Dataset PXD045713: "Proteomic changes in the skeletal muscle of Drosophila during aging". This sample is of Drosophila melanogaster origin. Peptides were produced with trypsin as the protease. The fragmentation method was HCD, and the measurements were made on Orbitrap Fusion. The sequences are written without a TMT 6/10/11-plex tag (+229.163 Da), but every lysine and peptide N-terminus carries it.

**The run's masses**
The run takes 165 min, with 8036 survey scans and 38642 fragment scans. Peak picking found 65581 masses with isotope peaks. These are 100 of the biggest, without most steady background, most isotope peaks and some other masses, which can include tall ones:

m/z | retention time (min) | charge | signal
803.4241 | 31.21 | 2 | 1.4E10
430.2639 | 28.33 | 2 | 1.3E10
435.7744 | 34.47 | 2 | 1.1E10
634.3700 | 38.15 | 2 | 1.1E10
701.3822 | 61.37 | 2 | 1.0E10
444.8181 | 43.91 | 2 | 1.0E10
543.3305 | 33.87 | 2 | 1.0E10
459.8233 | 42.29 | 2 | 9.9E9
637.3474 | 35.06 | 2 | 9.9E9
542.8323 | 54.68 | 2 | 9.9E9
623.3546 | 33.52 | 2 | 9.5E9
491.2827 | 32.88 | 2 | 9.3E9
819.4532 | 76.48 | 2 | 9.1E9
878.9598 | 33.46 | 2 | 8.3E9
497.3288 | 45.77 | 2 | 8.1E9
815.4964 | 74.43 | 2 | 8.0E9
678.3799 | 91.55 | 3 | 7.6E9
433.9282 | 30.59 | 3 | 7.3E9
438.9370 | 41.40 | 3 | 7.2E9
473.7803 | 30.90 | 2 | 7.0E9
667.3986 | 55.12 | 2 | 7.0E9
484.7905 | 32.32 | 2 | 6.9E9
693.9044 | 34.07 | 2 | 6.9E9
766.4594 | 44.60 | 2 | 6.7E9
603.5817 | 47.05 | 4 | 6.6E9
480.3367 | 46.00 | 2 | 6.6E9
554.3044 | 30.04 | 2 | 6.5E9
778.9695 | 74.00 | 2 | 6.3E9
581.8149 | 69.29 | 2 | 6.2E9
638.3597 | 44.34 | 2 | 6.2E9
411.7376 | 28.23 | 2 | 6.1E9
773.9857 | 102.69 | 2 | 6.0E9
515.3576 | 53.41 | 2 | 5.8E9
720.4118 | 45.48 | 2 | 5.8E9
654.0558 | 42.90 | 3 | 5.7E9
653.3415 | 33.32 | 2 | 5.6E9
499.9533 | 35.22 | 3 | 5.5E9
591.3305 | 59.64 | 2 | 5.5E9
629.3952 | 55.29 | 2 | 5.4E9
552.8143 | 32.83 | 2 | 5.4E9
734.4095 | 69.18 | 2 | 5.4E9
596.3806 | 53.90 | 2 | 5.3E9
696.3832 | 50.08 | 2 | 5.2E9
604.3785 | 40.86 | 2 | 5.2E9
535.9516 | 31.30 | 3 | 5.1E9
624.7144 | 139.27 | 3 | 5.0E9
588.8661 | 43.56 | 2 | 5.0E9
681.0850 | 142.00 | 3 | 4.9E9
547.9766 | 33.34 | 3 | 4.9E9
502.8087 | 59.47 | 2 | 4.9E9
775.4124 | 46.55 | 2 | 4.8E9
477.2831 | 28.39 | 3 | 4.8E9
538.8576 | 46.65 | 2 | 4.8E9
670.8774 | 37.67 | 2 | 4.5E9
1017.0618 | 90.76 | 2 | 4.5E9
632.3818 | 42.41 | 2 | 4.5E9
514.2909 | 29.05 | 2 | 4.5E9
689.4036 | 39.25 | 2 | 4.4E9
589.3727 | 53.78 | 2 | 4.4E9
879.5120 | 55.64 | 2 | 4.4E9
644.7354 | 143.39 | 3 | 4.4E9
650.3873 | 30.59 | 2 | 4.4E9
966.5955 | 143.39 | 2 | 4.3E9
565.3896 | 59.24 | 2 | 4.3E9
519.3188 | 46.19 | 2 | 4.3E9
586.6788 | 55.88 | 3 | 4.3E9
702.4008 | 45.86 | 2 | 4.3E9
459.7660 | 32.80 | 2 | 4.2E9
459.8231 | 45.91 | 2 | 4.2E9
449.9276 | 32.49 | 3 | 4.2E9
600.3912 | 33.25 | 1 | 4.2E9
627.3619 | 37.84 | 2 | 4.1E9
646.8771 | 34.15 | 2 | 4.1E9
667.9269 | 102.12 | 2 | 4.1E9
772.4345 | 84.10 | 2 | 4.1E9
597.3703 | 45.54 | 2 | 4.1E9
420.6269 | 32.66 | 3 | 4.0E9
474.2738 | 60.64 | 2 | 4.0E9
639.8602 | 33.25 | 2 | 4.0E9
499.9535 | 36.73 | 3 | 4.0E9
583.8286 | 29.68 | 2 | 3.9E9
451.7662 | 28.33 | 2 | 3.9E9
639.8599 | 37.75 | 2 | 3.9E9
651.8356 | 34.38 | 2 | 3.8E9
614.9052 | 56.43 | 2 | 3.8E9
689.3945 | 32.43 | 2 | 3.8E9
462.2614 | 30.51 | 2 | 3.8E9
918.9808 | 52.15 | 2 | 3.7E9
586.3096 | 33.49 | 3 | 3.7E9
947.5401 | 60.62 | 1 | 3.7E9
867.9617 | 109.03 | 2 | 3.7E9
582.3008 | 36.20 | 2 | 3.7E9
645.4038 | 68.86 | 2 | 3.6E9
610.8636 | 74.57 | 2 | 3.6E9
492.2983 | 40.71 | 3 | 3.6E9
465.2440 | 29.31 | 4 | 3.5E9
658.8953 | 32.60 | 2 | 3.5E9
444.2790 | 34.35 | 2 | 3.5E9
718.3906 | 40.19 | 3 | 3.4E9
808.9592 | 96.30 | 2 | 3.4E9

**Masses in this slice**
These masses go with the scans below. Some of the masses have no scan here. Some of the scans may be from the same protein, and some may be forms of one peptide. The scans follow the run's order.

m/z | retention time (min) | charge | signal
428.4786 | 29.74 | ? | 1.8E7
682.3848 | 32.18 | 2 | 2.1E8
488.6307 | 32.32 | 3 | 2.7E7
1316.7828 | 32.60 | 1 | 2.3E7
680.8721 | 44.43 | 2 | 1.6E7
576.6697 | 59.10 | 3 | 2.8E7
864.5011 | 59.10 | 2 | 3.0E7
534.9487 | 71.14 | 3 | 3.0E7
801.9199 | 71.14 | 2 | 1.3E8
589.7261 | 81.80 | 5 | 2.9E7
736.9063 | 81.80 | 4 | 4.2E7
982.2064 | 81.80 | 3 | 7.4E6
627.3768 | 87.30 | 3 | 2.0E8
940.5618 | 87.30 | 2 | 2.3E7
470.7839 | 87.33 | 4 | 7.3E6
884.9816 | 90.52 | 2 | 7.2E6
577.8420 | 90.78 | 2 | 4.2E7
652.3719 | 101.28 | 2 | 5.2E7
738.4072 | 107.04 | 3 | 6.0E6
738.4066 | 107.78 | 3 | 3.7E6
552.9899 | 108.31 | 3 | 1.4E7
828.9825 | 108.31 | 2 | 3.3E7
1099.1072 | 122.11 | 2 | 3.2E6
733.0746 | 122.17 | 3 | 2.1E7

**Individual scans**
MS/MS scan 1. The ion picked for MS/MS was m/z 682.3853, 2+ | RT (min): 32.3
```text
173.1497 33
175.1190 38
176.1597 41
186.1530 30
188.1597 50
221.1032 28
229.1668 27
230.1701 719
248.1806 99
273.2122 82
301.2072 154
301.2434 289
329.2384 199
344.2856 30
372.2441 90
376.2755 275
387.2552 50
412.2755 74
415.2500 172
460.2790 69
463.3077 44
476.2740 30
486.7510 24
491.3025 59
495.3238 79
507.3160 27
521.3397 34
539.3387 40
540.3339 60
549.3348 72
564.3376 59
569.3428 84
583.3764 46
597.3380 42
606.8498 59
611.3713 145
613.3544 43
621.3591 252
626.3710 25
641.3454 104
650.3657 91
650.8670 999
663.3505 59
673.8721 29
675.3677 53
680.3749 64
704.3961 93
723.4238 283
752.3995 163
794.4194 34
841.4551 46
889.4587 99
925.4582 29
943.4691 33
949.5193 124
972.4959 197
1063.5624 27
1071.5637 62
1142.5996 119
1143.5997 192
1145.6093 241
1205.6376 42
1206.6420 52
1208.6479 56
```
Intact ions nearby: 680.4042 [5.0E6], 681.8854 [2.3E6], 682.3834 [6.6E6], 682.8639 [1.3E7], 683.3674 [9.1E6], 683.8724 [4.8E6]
Top candidate: ANPEPSYK
Match confidence: secure
Protein: MIP14396p (nrm-RB, D2NUF0)
Matched peaks: intact tag = 230.1701; a1 = 273.2122; b1 = 301.2072; y1 = 376.2755; a2 = 387.2552; b2 = 415.2500; y2 = 539.3387; a4 = 613.3544; y3 = 626.3710; b4 = 641.3454; precursor-NH3++ = 673.8721; y4 = 723.4238; y6 = 949.5193; y7 = 1063.5624

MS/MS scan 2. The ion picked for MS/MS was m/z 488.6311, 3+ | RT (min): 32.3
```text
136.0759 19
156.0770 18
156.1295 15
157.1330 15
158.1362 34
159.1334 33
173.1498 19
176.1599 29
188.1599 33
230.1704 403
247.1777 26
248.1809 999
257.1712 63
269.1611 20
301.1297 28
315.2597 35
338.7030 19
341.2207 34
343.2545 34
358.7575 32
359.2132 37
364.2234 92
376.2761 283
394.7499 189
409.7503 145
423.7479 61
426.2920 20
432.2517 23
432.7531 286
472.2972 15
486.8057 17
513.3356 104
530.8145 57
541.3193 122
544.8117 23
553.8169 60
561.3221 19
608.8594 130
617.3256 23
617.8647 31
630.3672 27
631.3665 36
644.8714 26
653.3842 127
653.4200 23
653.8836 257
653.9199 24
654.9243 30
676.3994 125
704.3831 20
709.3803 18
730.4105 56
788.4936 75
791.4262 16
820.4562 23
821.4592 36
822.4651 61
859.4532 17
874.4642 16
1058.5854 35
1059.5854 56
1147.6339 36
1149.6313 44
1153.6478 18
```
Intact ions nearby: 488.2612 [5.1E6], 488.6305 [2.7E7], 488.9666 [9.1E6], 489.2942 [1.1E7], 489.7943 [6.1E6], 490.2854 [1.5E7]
Top candidate: LAQFVYHK
Match confidence: probable
Protein: MIP14396p (nrm-RB, D2NUF0)
Matched peaks: Imm-Y = 136.0759; intact tag = 230.1704; y2++ = 257.1712; a1 = 315.2597; y3++ = 338.7030; b1 = 343.2545; y1 = 376.2761; y2 = 513.3356; b7++ = 544.8117; y7++ = 561.3221; y3 = 676.3994; b5 = 788.4936

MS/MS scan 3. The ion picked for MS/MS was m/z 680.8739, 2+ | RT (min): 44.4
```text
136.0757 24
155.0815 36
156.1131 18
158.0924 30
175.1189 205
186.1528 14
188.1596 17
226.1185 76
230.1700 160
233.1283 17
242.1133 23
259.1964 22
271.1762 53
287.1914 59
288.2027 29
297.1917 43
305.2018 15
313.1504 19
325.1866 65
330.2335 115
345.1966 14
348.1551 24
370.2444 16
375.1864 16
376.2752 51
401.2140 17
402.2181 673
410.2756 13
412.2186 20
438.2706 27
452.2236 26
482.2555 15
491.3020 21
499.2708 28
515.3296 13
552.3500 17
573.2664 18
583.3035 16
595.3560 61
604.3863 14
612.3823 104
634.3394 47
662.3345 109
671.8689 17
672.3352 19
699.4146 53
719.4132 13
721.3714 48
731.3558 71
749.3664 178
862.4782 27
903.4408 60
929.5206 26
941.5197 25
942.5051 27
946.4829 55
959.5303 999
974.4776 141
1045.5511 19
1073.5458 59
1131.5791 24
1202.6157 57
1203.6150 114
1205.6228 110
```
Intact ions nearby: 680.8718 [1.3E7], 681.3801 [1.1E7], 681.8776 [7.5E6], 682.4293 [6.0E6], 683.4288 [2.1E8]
Top candidate: GDPYSPGAVLR
Match confidence: secure
Protein: Ubiquitin carboxyl-terminal hydrolase 30 homolog (Usp30, Q9W462)
Matched peaks: Imm-Y = 136.0757; int PG = 155.0815; y1-NH3 = 158.0924; y1 = 175.1189; int PGA = 226.1185; intact tag = 230.1700; int SPG = 242.1133; a1 = 259.1964; y2-NH3 = 271.1762; b1 = 287.1914; y2 = 288.2027; int SPGA = 313.1504; int PGAV = 325.1866; int PYS = 348.1551; y3-NH3 = 370.2444; b2 = 402.2181; int PGAVL = 438.2706; b3 = 499.2708; y5 = 515.3296; int PYSPGA = 573.2664; y6-NH3 = 595.3560; y6 = 612.3823; a4 = 634.3394; b4 = 662.3345; precursor-H2O++ = 671.8689; y7 = 699.4146; a5 = 721.3714; b5-H2O = 731.3558; b5 = 749.3664; y8 = 862.4782; b7 = 903.4408; y9-H2O = 941.5197; y9-NH3 = 942.5051; a8 = 946.4829; y9 = 959.5303; b8 = 974.4776; a9 = 1045.5511; b9 = 1073.5458

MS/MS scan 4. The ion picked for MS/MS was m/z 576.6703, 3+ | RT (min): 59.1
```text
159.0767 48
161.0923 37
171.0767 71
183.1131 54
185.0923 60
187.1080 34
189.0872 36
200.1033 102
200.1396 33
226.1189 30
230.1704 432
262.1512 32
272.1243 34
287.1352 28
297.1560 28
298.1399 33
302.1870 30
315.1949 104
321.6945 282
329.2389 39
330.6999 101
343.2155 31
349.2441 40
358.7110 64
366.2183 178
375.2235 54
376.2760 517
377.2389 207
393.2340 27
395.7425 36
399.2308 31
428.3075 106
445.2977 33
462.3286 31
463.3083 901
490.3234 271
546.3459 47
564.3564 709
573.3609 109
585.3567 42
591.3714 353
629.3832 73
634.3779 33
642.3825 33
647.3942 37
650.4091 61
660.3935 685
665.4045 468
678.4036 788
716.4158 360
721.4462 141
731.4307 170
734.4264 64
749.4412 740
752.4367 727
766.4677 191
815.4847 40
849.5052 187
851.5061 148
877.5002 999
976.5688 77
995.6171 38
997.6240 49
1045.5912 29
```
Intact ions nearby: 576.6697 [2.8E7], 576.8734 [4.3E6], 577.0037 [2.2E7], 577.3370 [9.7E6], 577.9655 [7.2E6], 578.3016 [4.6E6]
Top candidate: FLTSAQVSTTSK
Match confidence: secure
Protein: AP-1 complex subunit gamma (AP-1gamma, Q7KVR8)
Matched peaks: int SA = 159.0767; int TS-CO = 161.0923; int TS-H2O = 171.0767; int VS = 187.1080; int TS = 189.0872; int AQ = 200.1033; intact tag = 230.1704; int SAQ = 287.1352; a1 = 349.2441; y1 = 376.2760; b1 = 377.2389; y2-H2O = 445.2977; a2 = 462.3286; y2 = 463.3083; b2 = 490.3234; y3-H2O = 546.3459; y3 = 564.3564; b3-H2O = 573.3609; b3 = 591.3714; y4-H2O = 647.3942; a4 = 650.4091; b4-H2O = 660.3935; y4 = 665.4045; b4 = 678.4036; a5 = 721.4462; b5-H2O = 731.4307; y5-H2O = 734.4264; b5 = 749.4412; y5 = 752.4367; a6 = 849.5052; y6 = 851.5061; b6 = 877.5002; b7 = 976.5688; b8-H2O = 1045.5912

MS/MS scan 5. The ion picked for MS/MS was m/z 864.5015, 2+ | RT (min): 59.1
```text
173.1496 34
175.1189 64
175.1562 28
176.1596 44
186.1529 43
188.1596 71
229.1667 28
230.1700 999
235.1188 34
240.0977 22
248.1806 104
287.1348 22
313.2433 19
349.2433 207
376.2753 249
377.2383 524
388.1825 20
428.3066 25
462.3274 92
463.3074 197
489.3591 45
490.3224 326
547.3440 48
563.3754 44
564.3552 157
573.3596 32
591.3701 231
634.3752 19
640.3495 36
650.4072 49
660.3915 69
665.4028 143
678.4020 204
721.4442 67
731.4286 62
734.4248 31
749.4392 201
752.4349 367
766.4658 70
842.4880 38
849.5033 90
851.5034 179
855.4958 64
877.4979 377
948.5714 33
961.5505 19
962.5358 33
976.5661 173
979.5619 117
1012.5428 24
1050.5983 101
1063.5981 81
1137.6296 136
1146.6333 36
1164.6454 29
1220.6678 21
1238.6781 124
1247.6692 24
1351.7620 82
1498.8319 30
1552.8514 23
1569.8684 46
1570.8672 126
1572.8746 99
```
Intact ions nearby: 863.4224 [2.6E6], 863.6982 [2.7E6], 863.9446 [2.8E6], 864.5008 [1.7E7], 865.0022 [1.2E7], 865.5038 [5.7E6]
Same neutral mass as scan 4, at another charge and at about the same time. The peaks in common include that scan's b6, b7, y1, y2, y3, y4, y5 and y6.
Top candidate: FLTSAQVSTTSK
Match confidence: secure
Protein: AP-1 complex subunit gamma (AP-1gamma, Q7KVR8)
Matched peaks: intact tag = 230.1700; int SAQ = 287.1348; a1 = 349.2433; y1 = 376.2753; b1 = 377.2383; int TSAQ = 388.1825; a2 = 462.3274; y2 = 463.3074; b2 = 490.3224; a3 = 563.3754; y3 = 564.3552; b3-H2O = 573.3596; b3 = 591.3701; a4 = 650.4072; b4-H2O = 660.3915; y4 = 665.4028; b4 = 678.4020; a5 = 721.4442; b5-H2O = 731.4286; y5-H2O = 734.4248; b5 = 749.4392; y5 = 752.4349; a6 = 849.5033; y6 = 851.5034; precursor-H2O++ = 855.4958; b6 = 877.4979; a7 = 948.5714; y7-H2O = 961.5505; y7-NH3 = 962.5358; b7 = 976.5661; y7 = 979.5619; y8 = 1050.5983; b8 = 1063.5981; y9 = 1137.6296; b9-H2O = 1146.6333; b9 = 1164.6454; y10-H2O = 1220.6678; y10 = 1238.6781; y11 = 1351.7620

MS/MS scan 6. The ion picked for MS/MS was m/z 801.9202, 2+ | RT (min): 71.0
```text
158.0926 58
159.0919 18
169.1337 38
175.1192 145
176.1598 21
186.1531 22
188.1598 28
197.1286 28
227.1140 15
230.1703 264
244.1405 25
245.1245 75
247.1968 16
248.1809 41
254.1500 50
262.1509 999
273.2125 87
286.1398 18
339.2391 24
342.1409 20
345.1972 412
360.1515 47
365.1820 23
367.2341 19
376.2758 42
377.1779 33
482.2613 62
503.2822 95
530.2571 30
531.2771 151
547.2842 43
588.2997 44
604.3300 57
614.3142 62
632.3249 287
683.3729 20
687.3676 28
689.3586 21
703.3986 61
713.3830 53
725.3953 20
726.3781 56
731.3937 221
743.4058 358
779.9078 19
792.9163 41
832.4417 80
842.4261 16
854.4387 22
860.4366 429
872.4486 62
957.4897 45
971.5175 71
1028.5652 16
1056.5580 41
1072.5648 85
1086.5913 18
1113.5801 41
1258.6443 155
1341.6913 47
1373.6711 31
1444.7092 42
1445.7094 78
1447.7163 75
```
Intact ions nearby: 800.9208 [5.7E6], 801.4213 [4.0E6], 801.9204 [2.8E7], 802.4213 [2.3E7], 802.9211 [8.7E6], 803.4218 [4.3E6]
Top candidate: DWTVEPVGLDSR
Match confidence: secure
Protein: MIP14396p (nrm-RB, D2NUF0)
Matched peaks: y1-NH3 = 158.0926; Imm-W = 159.0919; int PV-CO = 169.1337; y1 = 175.1192; int PV = 197.1286; intact tag = 230.1703; y2-H2O = 244.1405; y2-NH3 = 245.1245; int PVG = 254.1500; y2 = 262.1509; int GLD = 286.1398; b1 = 345.1972; y3-NH3 = 360.1515; int PVGL = 367.2341; y3 = 377.1779; int PVGLD = 482.2613; a2 = 503.2822; y5-NH3 = 530.2571; b2 = 531.2771; y5 = 547.2842; a3 = 604.3300; b3-H2O = 614.3142; b3 = 632.3249; a4 = 703.3986; b4-H2O = 713.3830; y7-H2O = 725.3953; y7-NH3 = 726.3781; b4 = 731.3937; y7 = 743.4058; precursor-H2O++ = 792.9163; a5 = 832.4417; b5-H2O = 842.4261; y8-H2O = 854.4387; b5 = 860.4366; y8 = 872.4486; b6 = 957.4897; y9 = 971.5175; a7 = 1028.5652; b7 = 1056.5580; y10 = 1072.5648; b8 = 1113.5801; y11 = 1258.6443; b10 = 1341.6913

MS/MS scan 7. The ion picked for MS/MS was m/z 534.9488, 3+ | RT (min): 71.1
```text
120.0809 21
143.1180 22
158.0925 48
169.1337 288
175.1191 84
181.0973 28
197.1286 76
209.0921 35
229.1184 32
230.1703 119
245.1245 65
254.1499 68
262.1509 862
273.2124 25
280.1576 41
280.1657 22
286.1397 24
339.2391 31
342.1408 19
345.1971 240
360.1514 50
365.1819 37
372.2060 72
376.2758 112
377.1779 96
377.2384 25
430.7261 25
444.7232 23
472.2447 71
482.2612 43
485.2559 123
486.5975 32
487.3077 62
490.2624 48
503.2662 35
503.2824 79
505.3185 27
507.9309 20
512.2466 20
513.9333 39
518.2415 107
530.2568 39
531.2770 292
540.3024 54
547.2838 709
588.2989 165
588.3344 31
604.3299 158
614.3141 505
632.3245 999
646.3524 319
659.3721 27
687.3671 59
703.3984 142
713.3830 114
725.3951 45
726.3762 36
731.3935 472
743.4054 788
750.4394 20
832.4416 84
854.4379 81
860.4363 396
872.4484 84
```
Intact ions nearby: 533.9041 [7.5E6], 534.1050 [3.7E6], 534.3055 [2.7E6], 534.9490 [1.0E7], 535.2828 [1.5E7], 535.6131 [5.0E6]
Same neutral mass as scan 6, in a different charge state and at about the same time. Recurring here: that scan's b4, b5, y1, y2, y3, y5, y7 and y8.
Top candidate: DWTVEPVGLDSR
Match confidence: secure
Protein: MIP14396p (nrm-RB, D2NUF0)
Matched peaks: y1-NH3 = 158.0925; int PV-CO = 169.1337; y1 = 175.1191; int PV = 197.1286; int VE = 229.1184; intact tag = 230.1703; y2-NH3 = 245.1245; int PVG = 254.1499; y2 = 262.1509; int GLD = 286.1397; b1 = 345.1971; y3-NH3 = 360.1514; y7++ = 372.2060; y3 = 377.1779; int PVGLD = 482.2612; y4 = 490.2624; a2 = 503.2824; y5-NH3 = 530.2568; b2 = 531.2770; y5 = 547.2838; a3 = 604.3299; b3-H2O = 614.3141; b3 = 632.3245; y6 = 646.3524; a4 = 703.3984; b4-H2O = 713.3830; y7-H2O = 725.3951; y7-NH3 = 726.3762; b4 = 731.3935; y7 = 743.4054; a5 = 832.4416; y8-H2O = 854.4379; b5 = 860.4363; y8 = 872.4484

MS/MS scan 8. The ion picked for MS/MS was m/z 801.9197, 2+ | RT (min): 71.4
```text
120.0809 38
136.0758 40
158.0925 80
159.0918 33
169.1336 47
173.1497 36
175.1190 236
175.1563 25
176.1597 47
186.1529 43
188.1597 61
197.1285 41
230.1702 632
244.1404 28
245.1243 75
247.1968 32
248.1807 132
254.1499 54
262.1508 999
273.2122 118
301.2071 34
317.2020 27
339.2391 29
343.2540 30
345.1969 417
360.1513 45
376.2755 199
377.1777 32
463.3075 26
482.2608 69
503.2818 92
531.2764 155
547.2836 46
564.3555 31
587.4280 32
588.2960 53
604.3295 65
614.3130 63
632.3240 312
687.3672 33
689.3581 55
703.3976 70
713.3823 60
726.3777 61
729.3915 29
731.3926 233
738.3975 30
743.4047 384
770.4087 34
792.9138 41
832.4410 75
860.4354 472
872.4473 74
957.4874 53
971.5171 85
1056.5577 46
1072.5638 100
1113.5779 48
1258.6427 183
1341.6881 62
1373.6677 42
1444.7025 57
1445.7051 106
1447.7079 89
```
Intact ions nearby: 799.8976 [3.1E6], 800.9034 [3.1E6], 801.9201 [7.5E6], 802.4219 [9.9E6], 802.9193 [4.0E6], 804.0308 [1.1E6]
Same neutral mass as scan 7, in a different charge state and at about the same time. The peaks in common include scan 7's b4, b5, y1, y2, y3, y5, y7 and y8.
Top candidate: DWTVEPVGLDSR
Match confidence: secure
Protein: MIP14396p (nrm-RB, D2NUF0)
Matched peaks: y1-NH3 = 158.0925; Imm-W = 159.0918; int PV-CO = 169.1336; y1 = 175.1190; int PV = 197.1285; intact tag = 230.1702; y2-H2O = 244.1404; y2-NH3 = 245.1243; int PVG = 254.1499; y2 = 262.1508; a1 = 317.2020; b1 = 345.1969; y3-NH3 = 360.1513; y3 = 377.1777; int PVGLD = 482.2608; a2 = 503.2818; b2 = 531.2764; y5 = 547.2836; a3 = 604.3295; b3-H2O = 614.3130; b3 = 632.3240; a4 = 703.3976; b4-H2O = 713.3823; y7-NH3 = 726.3777; b4 = 731.3926; y7 = 743.4047; precursor-H2O++ = 792.9138; a5 = 832.4410; b5 = 860.4354; y8 = 872.4473; b6 = 957.4874; y9 = 971.5171; b7 = 1056.5577; y10 = 1072.5638; b8 = 1113.5779; y11 = 1258.6427; b10 = 1341.6881

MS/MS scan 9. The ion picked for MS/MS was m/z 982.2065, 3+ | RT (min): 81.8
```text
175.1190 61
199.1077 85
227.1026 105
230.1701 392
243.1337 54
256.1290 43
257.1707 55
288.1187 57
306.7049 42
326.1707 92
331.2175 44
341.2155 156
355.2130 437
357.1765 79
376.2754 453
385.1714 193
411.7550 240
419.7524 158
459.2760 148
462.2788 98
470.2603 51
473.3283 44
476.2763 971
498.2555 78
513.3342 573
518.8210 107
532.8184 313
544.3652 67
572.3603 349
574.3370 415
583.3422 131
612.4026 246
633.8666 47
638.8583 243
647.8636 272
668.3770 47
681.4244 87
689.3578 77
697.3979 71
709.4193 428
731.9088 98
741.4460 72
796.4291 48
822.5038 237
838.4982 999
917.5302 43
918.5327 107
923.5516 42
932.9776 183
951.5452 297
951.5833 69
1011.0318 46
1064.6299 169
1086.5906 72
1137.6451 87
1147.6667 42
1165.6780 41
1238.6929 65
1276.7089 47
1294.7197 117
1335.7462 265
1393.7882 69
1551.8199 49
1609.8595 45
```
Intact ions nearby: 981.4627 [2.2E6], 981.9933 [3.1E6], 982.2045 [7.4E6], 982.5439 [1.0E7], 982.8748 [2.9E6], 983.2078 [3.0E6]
Top candidate: TQLHLEITEVSEPTGELPEVHK
Match confidence: secure
Protein: Titin (sls, M9PBI9)
Matched peaks: int PT = 199.1077; int EP = 227.1026; intact tag = 230.1701; int LE = 243.1337; int PTG = 256.1290; y2++ = 257.1707; int TGE = 288.1187; y3++ = 306.7049; int PEV = 326.1707; b1 = 331.2175; b4++ = 355.2130; y1 = 376.2754; int EPTG = 385.1714; b5++ = 411.7550; y5++ = 419.7524; b2 = 459.2760; b6++ = 476.2763; int PTGEL = 498.2555; y2 = 513.3342; b7++ = 532.8184; a3 = 544.3652; b3 = 572.3603; b8-H2O++ = 574.3370; b8++ = 583.3422; y3 = 612.4026; b9-H2O++ = 638.8583; b9++ = 647.8636; y10++ = 668.3770; a4 = 681.4244; b10++ = 697.3979; b4 = 709.4193; b11-H2O++ = 731.9088; y4 = 741.4460; b12-H2O++ = 796.4291; b5 = 822.5038; y5 = 838.4982; a6 = 923.5516; b6 = 951.5452; y6 = 951.5833; b7 = 1064.6299; y8 = 1137.6451; b8-H2O = 1147.6667; b8 = 1165.6780; y9 = 1238.6929; b9-H2O = 1276.7089; b9 = 1294.7197; y10 = 1335.7462; b10 = 1393.7882; y12 = 1551.8199; b12 = 1609.8595

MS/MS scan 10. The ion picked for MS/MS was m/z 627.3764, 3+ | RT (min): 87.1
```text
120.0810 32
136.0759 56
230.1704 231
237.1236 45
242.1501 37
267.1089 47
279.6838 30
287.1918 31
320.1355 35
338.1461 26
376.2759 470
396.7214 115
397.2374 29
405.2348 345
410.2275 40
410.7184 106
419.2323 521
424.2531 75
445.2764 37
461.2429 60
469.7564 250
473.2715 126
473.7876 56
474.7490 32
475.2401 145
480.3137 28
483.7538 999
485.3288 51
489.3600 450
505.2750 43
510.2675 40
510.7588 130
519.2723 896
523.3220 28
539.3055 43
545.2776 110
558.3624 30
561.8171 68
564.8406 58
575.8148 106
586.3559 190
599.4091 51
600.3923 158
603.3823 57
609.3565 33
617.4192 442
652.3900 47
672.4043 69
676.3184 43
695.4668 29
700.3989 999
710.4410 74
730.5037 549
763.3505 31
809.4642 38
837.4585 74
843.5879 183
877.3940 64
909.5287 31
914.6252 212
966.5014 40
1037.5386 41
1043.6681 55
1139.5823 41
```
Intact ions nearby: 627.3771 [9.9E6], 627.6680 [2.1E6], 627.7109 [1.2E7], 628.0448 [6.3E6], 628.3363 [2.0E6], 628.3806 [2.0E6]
Top candidate: GWLNHEAILQLK
Match confidence: secure
Protein: Uncharacterized protein, isoform D (Dmel\CG18135, Q86BI9)
Matched peaks: intact tag = 230.1704; int LQ = 242.1501; int HE = 267.1089; b1 = 287.1918; int HEA-H2O = 320.1355; int HEA = 338.1461; y1 = 376.2759; b5-H2O++ = 410.2275; b5-NH3++ = 410.7184; b5++ = 419.2323; a2 = 445.2764; b2 = 473.2715; b6-H2O++ = 474.7490; b6-NH3++ = 475.2401; b6++ = 483.7538; y2 = 489.3600; b7-H2O++ = 510.2675; b7-NH3++ = 510.7588; b7++ = 519.2723; a3 = 558.3624; b8++ = 575.8148; b3 = 586.3559; y3-H2O = 599.4091; y3-NH3 = 600.3923; y3 = 617.4192; a4 = 672.4043; b4 = 700.3989; y4 = 730.5037; a5 = 809.4642; b5 = 837.4585; y5 = 843.5879; y6 = 914.6252; b6 = 966.5014; b7 = 1037.5386; y7 = 1043.6681

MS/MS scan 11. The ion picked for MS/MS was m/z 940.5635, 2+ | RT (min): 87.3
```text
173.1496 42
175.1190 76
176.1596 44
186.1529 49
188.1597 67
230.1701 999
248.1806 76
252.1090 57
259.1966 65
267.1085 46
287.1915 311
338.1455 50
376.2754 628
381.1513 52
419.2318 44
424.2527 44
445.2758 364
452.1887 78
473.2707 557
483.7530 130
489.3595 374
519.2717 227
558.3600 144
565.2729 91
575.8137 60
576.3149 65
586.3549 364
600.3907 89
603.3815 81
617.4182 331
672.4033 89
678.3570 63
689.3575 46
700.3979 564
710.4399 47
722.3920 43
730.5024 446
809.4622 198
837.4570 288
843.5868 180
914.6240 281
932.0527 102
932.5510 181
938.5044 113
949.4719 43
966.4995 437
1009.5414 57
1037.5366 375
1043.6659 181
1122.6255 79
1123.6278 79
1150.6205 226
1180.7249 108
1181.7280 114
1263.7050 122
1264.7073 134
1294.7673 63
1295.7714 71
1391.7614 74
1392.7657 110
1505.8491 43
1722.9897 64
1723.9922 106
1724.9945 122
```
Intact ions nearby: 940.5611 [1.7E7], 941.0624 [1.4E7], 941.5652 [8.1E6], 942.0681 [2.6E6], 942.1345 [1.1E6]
The same neutral mass as scan 10, in a different charge state and at about the same time. Recurring here: that scan's b8++, y1, y2, y3, y4, y5, y6 and y7.
Top candidate: GWLNHEAILQLK
Match confidence: secure
Protein: Uncharacterized protein, isoform D (Dmel\CG18135, Q86BI9)
Matched peaks: intact tag = 230.1701; int NH = 252.1090; a1 = 259.1966; int HE = 267.1085; b1 = 287.1915; int HEA = 338.1455; y1 = 376.2754; int NHE = 381.1513; a2 = 445.2758; int NHEA = 452.1887; b2 = 473.2707; b6++ = 483.7530; y2 = 489.3595; b7++ = 519.2717; a3 = 558.3600; b8++ = 575.8137; b8++ M+1 = 576.3149; b3 = 586.3549; y3-NH3 = 600.3907; y3 = 617.4182; a4 = 672.4033; b4 = 700.3979; y4 = 730.5024; a5 = 809.4622; b5 = 837.4570; y5 = 843.5868; y6 = 914.6240; precursor-NH3++ = 932.0527; precursor-NH3++ M+1 = 932.5510; a6 = 938.5044; b6-NH3 = 949.4719; b6 = 966.4995; a7 = 1009.5414; b7 = 1037.5366; y7 = 1043.6659; a8 = 1122.6255; a8 M+1 = 1123.6278; b8 = 1150.6205; y8 = 1180.7249; y8 M+1 = 1181.7280; b9 = 1263.7050; b9 M+1 = 1264.7073; y9 = 1294.7673; y9 M+1 = 1295.7714; b10 = 1391.7614; b10 M+1 = 1392.7657

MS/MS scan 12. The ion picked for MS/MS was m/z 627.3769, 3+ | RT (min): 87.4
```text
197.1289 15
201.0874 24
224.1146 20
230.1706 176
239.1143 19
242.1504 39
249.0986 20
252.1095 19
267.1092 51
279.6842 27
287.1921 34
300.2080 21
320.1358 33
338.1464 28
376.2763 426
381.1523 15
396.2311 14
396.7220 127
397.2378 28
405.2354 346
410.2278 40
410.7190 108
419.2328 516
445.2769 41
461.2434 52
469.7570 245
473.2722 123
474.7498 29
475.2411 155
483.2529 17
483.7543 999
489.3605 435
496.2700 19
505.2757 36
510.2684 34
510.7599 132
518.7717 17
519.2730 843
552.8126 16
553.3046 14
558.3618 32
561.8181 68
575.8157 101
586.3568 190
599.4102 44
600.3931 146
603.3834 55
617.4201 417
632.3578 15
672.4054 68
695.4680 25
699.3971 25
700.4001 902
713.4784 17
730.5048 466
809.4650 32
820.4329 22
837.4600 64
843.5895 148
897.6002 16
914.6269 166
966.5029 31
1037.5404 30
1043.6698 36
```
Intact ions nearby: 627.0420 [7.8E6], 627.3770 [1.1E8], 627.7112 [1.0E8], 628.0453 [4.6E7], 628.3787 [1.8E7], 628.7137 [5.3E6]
The same precursor as scan 10 and at about the same time. Recurring here: that scan's b8++, y1, y2, y3, y4, y5, y6 and y7.
Top candidate: GWLNHEAILQLK
Match confidence: secure
Protein: Uncharacterized protein, isoform D (Dmel\CG18135, Q86BI9)
Matched peaks: int EA = 201.0874; int NH-CO = 224.1146; intact tag = 230.1706; int HE-CO = 239.1143; int LQ = 242.1504; int HE-H2O = 249.0986; int NH = 252.1095; int HE = 267.1092; b1 = 287.1921; int HEA-H2O = 320.1358; int HEA = 338.1464; y1 = 376.2763; int NHE = 381.1523; b5-H2O++ = 410.2278; b5-NH3++ = 410.7190; b5++ = 419.2328; a2 = 445.2769; b2 = 473.2722; b6-H2O++ = 474.7498; b6-NH3++ = 475.2411; b6++ = 483.7543; y2 = 489.3605; b7-H2O++ = 510.2684; b7-NH3++ = 510.7599; b7++ = 519.2730; a3 = 558.3618; b8++ = 575.8157; b3 = 586.3568; y3-H2O = 599.4102; y3-NH3 = 600.3931; y3 = 617.4201; b9++ = 632.3578; a4 = 672.4054; b4 = 700.4001; y4-NH3 = 713.4784; y4 = 730.5048; a5 = 809.4650; b5-NH3 = 820.4329; b5 = 837.4600; y5 = 843.5895; y6-NH3 = 897.6002; y6 = 914.6269; b6 = 966.5029; b7 = 1037.5404; y7 = 1043.6698

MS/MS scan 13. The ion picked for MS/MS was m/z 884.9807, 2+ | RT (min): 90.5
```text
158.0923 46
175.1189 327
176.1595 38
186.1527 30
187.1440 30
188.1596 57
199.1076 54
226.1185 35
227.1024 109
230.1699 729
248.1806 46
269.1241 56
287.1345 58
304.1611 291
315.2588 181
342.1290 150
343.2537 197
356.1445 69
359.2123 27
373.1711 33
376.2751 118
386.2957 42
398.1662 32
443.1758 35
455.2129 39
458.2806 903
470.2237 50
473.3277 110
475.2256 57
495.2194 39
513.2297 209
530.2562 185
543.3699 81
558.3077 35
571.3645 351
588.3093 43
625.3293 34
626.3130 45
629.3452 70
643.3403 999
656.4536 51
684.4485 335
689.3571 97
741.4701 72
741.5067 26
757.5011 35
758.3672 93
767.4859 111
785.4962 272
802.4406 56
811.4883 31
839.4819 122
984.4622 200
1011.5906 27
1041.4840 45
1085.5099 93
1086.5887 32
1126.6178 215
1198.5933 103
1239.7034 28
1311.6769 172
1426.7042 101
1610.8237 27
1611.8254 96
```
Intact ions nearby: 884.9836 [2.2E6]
Top candidate: IDILTPEDLPEER
Match confidence: secure
Protein: Nucleolar GTP-binding protein 1 (Non1, Q9V411)
Matched peaks: y1-NH3 = 158.0923; y1 = 175.1189; int TP = 199.1076; int PE = 227.1024; intact tag = 230.1699; y2-NH3 = 287.1345; y2 = 304.1611; a1 = 315.2588; int PED = 342.1290; b1 = 343.2537; int PEE = 356.1445; int TPED = 443.1758; int PEDL = 455.2129; b2 = 458.2806; y4-NH3 = 513.2297; y4 = 530.2562; a3 = 543.3699; b3 = 571.3645; y5-H2O = 625.3293; y5-NH3 = 626.3130; y5 = 643.3403; a4 = 656.4536; b4 = 684.4485; a5 = 757.5011; y6 = 758.3672; b5-H2O = 767.4859; b5 = 785.4962; y8 = 984.4622; b7 = 1011.5906; y9 = 1085.5099; b8 = 1126.6178; y10 = 1198.5933; b9 = 1239.7034; y11 = 1311.6769; y12 = 1426.7042

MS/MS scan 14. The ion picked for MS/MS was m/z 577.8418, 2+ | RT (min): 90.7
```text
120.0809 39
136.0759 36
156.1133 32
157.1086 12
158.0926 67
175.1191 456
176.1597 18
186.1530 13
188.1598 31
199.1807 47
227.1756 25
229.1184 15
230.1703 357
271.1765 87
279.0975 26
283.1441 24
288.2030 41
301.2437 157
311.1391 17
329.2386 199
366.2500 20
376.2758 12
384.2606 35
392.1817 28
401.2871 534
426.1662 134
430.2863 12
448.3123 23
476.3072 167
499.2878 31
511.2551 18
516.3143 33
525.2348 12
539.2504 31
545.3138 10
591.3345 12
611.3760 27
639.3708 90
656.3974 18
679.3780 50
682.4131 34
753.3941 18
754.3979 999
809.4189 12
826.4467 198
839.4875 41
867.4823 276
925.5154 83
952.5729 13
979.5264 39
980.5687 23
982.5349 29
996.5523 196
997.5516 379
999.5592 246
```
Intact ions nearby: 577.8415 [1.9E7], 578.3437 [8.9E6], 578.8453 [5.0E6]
Top candidate: VFYDLIR
Match confidence: secure
Protein: small monomeric GTPase (Rala, Q962I2)
Matched peaks: Imm-F = 120.0809; Imm-Y = 136.0759; y1-H2O = 157.1086; y1-NH3 = 158.0926; y1 = 175.1191; int LI-CO = 199.1807; int LI = 227.1756; int DL = 229.1184; intact tag = 230.1703; y2-NH3 = 271.1765; int YD = 279.0975; int FY-CO = 283.1441; y2 = 288.2030; a1 = 301.2437; int FY = 311.1391; b1 = 329.2386; y3-NH3 = 384.2606; int YDL = 392.1817; y3 = 401.2871; int FYD = 426.1662; a2 = 448.3123; b2 = 476.3072; y4-NH3 = 499.2878; y4 = 516.3143; int FYDL = 539.2504; a3 = 611.3760; b3 = 639.3708; y5 = 679.3780; b4 = 754.3979; y6-NH3 = 809.4189; y6 = 826.4467; a5 = 839.4875; b5 = 867.4823; a6 = 952.5729; b6 = 980.5687

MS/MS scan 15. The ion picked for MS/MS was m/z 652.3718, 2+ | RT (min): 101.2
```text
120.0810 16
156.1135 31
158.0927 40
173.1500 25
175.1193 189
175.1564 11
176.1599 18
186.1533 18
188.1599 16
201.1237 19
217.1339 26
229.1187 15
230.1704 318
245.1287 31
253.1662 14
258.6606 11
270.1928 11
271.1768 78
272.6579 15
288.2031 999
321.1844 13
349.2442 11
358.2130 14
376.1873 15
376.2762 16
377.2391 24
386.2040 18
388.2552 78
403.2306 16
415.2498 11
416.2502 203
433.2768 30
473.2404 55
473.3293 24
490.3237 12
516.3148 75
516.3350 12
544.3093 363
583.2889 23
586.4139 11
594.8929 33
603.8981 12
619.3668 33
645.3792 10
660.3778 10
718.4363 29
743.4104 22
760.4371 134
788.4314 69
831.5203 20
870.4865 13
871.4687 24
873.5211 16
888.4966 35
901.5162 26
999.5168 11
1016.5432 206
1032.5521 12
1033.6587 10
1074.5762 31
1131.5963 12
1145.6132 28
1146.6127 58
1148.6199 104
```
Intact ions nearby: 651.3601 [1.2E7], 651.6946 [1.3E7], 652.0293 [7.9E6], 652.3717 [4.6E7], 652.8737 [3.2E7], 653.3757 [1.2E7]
Top candidate: WQPFLDLR
Match confidence: secure
Protein: Uncharacterized protein, isoform D (Dmel\CG18135, Q86BI9)
Matched peaks: Imm-F = 120.0810; y1-NH3 = 158.0927; y1 = 175.1193; int LD-CO = 201.1237; int PF-CO = 217.1339; int LD = 229.1187; intact tag = 230.1704; int PF = 245.1287; y4++ = 258.6606; y2-H2O = 270.1928; y2-NH3 = 271.1768; y2 = 288.2031; int PFL = 358.2130; int FLD = 376.1873; y3-NH3 = 386.2040; a1 = 388.2552; y3 = 403.2306; b1 = 416.2502; int PFLD = 473.2404; y4 = 516.3148; b2 = 544.3093; y5-H2O = 645.3792; y6-NH3 = 743.4104; y6 = 760.4371; b4 = 788.4314; y7-H2O = 870.4865; y7-NH3 = 871.4687; a5 = 873.5211; y7 = 888.4966; b5 = 901.5162; b6-NH3 = 999.5168; b6 = 1016.5432

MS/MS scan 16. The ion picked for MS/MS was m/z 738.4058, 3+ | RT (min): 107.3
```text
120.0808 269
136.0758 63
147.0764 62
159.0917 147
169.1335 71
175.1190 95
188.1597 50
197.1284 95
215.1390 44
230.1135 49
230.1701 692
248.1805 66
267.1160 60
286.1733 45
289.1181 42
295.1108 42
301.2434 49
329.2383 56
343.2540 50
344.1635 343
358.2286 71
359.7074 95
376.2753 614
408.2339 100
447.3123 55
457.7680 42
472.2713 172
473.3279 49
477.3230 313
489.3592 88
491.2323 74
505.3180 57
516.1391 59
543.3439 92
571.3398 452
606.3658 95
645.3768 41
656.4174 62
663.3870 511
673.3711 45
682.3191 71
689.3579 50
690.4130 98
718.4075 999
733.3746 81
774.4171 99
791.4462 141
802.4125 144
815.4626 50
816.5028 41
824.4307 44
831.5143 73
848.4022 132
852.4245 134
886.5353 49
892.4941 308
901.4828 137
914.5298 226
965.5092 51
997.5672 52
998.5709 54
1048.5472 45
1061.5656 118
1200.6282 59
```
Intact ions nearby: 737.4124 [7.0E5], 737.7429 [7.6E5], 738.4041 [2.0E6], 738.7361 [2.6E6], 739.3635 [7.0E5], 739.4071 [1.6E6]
Top candidate: QNVFPVM[Oxidation]FLTQGETK
Match confidence: secure
Protein: Uncharacterized protein, isoform D (Dmel\CG18135, Q86BI9)
Matched peaks: Imm-F = 120.0808; int PV-CO = 169.1335; int PV = 197.1284; int LT = 215.1390; int TQ = 230.1135; intact tag = 230.1701; int M[Oxidation]F-CO = 267.1160; int M[Oxidation]F = 295.1108; int PVM[Oxidation] = 344.1635; b1 = 358.2286; y1 = 376.2753; b2 = 472.2713; y2 = 477.3230; int FPVM[Oxidation] = 491.2323; a3 = 543.3439; b3 = 571.3398; y3 = 606.3658; y4-H2O = 645.3768; y4 = 663.3870; a4 = 690.4130; b4 = 718.4075; y5-NH3 = 774.4171; y5 = 791.4462; b5 = 815.4626; a6 = 886.5353; y6 = 892.4941; b6 = 914.5298; b7-CH4SO = 997.5672; b7-CH4SO M+1 = 998.5709; b7 = 1061.5656

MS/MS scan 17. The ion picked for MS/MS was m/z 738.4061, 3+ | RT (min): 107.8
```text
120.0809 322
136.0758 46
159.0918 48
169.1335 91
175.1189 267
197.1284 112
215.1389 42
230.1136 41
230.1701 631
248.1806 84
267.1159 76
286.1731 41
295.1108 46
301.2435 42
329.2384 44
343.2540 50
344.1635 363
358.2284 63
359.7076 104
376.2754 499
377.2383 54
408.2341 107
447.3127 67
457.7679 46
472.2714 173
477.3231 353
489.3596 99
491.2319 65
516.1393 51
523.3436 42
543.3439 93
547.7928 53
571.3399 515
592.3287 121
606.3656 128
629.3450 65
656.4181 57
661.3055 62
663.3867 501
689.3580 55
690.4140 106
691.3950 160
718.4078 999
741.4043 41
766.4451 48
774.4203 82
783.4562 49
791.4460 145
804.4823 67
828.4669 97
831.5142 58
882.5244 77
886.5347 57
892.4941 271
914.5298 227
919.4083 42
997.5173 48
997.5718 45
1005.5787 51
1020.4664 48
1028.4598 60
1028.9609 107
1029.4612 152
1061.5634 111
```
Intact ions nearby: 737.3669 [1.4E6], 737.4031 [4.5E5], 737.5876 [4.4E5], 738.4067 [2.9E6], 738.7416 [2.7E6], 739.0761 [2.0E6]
Same precursor as scan 16 and at about the same time. Shared peaks include scan 16's b6, b7, y1, y2, y3, y4, y5 and y6.
Top candidate: QNVFPVM[Oxidation]FLTQGETK
Match confidence: secure
Protein: Uncharacterized protein, isoform D (Dmel\CG18135, Q86BI9)
Matched peaks: Imm-F = 120.0809; int PV-CO = 169.1335; int PV = 197.1284; int LT = 215.1389; int TQ = 230.1136; intact tag = 230.1701; int M[Oxidation]F-CO = 267.1159; int M[Oxidation]F = 295.1108; int PVM[Oxidation] = 344.1635; b1 = 358.2284; y1 = 376.2754; b2 = 472.2714; y2 = 477.3231; int FPVM[Oxidation] = 491.2319; a3 = 543.3439; b3 = 571.3399; y3 = 606.3656; y4 = 663.3867; a4 = 690.4140; b4 = 718.4078; y5-NH3 = 774.4203; y5 = 791.4460; a6 = 886.5347; y6 = 892.4941; b6 = 914.5298; b7-CH4SO = 997.5718; y7 = 1005.5787; b7 = 1061.5634

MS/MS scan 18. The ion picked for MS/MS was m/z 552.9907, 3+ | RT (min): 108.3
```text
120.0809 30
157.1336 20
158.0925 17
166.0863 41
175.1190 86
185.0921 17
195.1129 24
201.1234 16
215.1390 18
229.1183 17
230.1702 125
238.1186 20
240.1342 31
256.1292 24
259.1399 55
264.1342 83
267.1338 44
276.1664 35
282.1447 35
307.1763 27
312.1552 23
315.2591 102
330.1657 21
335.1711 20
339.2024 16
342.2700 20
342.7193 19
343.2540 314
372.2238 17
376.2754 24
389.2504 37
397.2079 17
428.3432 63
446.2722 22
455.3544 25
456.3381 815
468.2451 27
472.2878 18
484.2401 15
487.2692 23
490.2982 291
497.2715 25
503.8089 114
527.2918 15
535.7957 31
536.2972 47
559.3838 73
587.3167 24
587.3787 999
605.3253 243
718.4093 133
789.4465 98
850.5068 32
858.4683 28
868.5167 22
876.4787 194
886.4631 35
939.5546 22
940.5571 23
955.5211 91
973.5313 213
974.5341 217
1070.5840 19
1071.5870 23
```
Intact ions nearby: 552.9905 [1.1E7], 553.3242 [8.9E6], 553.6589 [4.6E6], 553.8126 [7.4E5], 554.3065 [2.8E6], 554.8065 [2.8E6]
Top candidate: IIMPPSALDTLTR
Match confidence: secure
Protein: Ubiquitin fusion degradation protein 1 homolog (Ufd1, Q9VTF9)
Matched peaks: y1-NH3 = 158.0925; y1 = 175.1190; int PS = 185.0921; int PP = 195.1129; int LD-CO = 201.1234; int TL = 215.1390; int LD = 229.1183; intact tag = 230.1702; int PSA-H2O = 238.1186; int PSA = 256.1292; y2-NH3 = 259.1399; int PPS-H2O = 264.1342; y2 = 276.1664; int PPS = 282.1447; int LDT-H2O = 312.1552; a1 = 315.2591; int LDT = 330.1657; b1 = 343.2540; y3-NH3 = 372.2238; y3 = 389.2504; a2 = 428.3432; b2 = 456.3381; y4-H2O = 472.2878; int PSALD = 484.2401; y9++ = 487.2692; y4 = 490.2982; y10++ = 535.7957; a3 = 559.3838; y5-H2O = 587.3167; b3 = 587.3787; y5 = 605.3253; y6 = 718.4093; y7 = 789.4465; b6-H2O = 850.5068; y8-H2O = 858.4683; b6 = 868.5167; y8 = 876.4787; b7 = 939.5546; b7 M+1 = 940.5571; y9-H2O = 955.5211; y9 = 973.5313; y9 M+1 = 974.5341; y10 = 1070.5840; y10 M+1 = 1071.5870

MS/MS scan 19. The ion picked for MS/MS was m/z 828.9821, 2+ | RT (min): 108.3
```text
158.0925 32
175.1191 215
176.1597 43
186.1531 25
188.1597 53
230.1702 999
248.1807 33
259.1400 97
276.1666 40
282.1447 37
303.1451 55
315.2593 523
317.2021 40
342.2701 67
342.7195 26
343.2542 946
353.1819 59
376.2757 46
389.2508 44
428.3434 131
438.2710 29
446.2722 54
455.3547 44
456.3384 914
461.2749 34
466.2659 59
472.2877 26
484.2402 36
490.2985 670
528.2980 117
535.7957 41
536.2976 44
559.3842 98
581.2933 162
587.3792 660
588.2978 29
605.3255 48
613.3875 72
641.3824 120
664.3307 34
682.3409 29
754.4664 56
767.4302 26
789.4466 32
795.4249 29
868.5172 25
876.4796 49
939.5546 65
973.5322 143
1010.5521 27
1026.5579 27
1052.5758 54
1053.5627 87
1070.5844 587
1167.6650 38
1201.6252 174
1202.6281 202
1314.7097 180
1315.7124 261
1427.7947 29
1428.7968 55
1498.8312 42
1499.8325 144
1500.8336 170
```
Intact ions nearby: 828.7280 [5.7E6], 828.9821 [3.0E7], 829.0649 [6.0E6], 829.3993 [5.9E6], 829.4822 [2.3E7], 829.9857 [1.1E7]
Same neutral mass as scan 18, in a different charge state and at about the same time. The peaks in common include that scan's y3, y4, y5, y7, y8, y9, y10 and y10++.
Top candidate: IIMPPSALDTLTR
Match confidence: secure
Protein: Ubiquitin fusion degradation protein 1 homolog (Ufd1, Q9VTF9)
Matched peaks: y1-NH3 = 158.0925; y1 = 175.1191; intact tag = 230.1702; y2-NH3 = 259.1400; y2 = 276.1666; int PPS = 282.1447; a1 = 315.2593; b1 = 343.2542; int PPSA = 353.1819; y3 = 389.2508; a2 = 428.3434; b2 = 456.3384; int PPSAL = 466.2659; y4-H2O = 472.2877; int PSALD = 484.2402; y4 = 490.2985; y10++ = 535.7957; y10++ M+1 = 536.2976; a3 = 559.3842; int PPSALD = 581.2933; b3 = 587.3792; y5-NH3 = 588.2978; y5 = 605.3255; y7 = 789.4466; b6 = 868.5172; y8 = 876.4796; b7 = 939.5546; y9 = 973.5322; y10-H2O = 1052.5758; y10-NH3 = 1053.5627; y10 = 1070.5844; b9 = 1167.6650; y11 = 1201.6252; y11 M+1 = 1202.6281; y12 = 1314.7097; y12 M+1 = 1315.7124

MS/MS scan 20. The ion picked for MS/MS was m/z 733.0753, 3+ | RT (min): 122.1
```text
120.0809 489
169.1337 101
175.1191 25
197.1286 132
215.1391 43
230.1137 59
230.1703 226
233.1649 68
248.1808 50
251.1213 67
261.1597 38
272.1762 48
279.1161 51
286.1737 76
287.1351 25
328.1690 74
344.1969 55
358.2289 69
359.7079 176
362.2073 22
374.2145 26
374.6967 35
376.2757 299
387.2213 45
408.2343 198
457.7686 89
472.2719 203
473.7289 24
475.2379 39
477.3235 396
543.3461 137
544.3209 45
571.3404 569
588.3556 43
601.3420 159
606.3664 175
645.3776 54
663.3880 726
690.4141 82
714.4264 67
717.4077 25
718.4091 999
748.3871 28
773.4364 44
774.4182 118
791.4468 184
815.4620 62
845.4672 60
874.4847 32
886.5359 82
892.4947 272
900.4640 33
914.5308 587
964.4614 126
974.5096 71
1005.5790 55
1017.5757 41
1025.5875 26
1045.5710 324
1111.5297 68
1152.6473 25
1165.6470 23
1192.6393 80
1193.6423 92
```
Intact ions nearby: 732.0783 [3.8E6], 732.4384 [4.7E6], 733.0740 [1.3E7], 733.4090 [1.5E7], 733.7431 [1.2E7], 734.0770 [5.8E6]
Compared with scan 16, the neutral mass is about 15.99 Da lighter. The peaks in common include that scan's b5, b6, y1, y2, y3, y4, y5 and y6. Moved by the same mass: scan 16's b7 to 1045.5710.
Top candidate: QNVFPVMFLTQGETK
Match confidence: secure
Protein: Uncharacterized protein, isoform D (Dmel\CG18135, Q86BI9)
Matched peaks: Imm-F = 120.0809; int PV-CO = 169.1337; int PV = 197.1286; int LT = 215.1391; int TQ = 230.1137; intact tag = 230.1703; int FL-CO = 233.1649; int MF-CO = 251.1213; int FL = 261.1597; int MF = 279.1161; int TQG = 287.1351; int PVM = 328.1690; int VFP = 344.1969; b1 = 358.2289; int FLT = 362.2073; y1 = 376.2757; y5-H2O++ = 387.2213; b2 = 472.2719; int FPVM = 475.2379; y2 = 477.3235; a3 = 543.3461; b3 = 571.3404; y3-H2O = 588.3556; y3 = 606.3664; y4-H2O = 645.3776; y4 = 663.3880; a4 = 690.4141; b4 = 718.4091; y5-H2O = 773.4364; y5-NH3 = 774.4182; y5 = 791.4468; b5 = 815.4620; y6-H2O = 874.4847; a6 = 886.5359; y6 = 892.4947; b6 = 914.5308; y7 = 1005.5790; a7 = 1017.5757; b7 = 1045.5710; y8 = 1152.6473; b8 = 1192.6393; b8 M+1 = 1193.6423

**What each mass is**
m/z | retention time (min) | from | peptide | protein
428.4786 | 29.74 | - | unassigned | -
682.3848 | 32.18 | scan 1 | ANPEPSYK | nrm-RB
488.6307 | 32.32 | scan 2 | LAQFVYHK | nrm-RB
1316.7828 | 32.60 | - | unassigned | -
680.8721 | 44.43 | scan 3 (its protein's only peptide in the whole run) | GDPYSPGAVLR | Usp30 (rests on one peptide)
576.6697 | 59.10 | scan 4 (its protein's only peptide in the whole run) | FLTSAQVSTTSK | AP-1gamma (rests on one peptide)
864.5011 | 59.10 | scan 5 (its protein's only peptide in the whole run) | FLTSAQVSTTSK | AP-1gamma (rests on one peptide)
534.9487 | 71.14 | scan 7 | DWTVEPVGLDSR | nrm-RB
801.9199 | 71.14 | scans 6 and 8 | DWTVEPVGLDSR | nrm-RB
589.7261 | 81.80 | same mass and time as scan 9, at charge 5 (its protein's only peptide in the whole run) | TQLHLEITEVSEPTGELPEVHK | sls (rests on one peptide)
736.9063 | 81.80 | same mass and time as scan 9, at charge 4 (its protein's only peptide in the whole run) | TQLHLEITEVSEPTGELPEVHK | sls (rests on one peptide)
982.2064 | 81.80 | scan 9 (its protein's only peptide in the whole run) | TQLHLEITEVSEPTGELPEVHK | sls (rests on one peptide)
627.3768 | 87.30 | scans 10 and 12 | GWLNHEAILQLK | Uncharacterized protein, isoform D (Q86BI9)
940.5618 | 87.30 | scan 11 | GWLNHEAILQLK | Uncharacterized protein, isoform D (Q86BI9)
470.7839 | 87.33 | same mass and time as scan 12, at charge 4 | GWLNHEAILQLK | Uncharacterized protein, isoform D (Q86BI9)
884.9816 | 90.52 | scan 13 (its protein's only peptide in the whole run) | IDILTPEDLPEER | Non1 (rests on one peptide)
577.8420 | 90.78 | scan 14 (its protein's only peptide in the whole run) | VFYDLIR | Rala (rests on one peptide)
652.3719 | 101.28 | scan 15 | WQPFLDLR | Uncharacterized protein, isoform D (Q86BI9)
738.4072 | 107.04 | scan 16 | QNVFPVM[Oxidation]FLTQGETK | Uncharacterized protein, isoform D (Q86BI9)
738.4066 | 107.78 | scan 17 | QNVFPVM[Oxidation]FLTQGETK | Uncharacterized protein, isoform D (Q86BI9)
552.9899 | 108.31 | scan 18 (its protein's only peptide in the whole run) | IIMPPSALDTLTR | Ufd1 (rests on one peptide)
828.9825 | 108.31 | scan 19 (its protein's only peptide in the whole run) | IIMPPSALDTLTR | Ufd1 (rests on one peptide)
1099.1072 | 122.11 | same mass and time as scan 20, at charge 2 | QNVFPVMFLTQGETK | Uncharacterized protein, isoform D (Q86BI9)
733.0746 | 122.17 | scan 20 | QNVFPVMFLTQGETK | Uncharacterized protein, isoform D (Q86BI9)

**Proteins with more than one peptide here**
- Scans 1, 2, 6, 7 and 8: 3 peptides of MIP14396p (nrm-RB, D2NUF0). These scans cover residues 578-589, 761-768 and 986-993 of its 1006 residues.
- Scans 10, 11, 12, 15, 16, 17 and 20: 3 peptides of Uncharacterized protein, isoform D (Dmel\CG18135, Q86BI9). These scans cover residues 286-297, 645-659 and 661-668 of its 770 residues.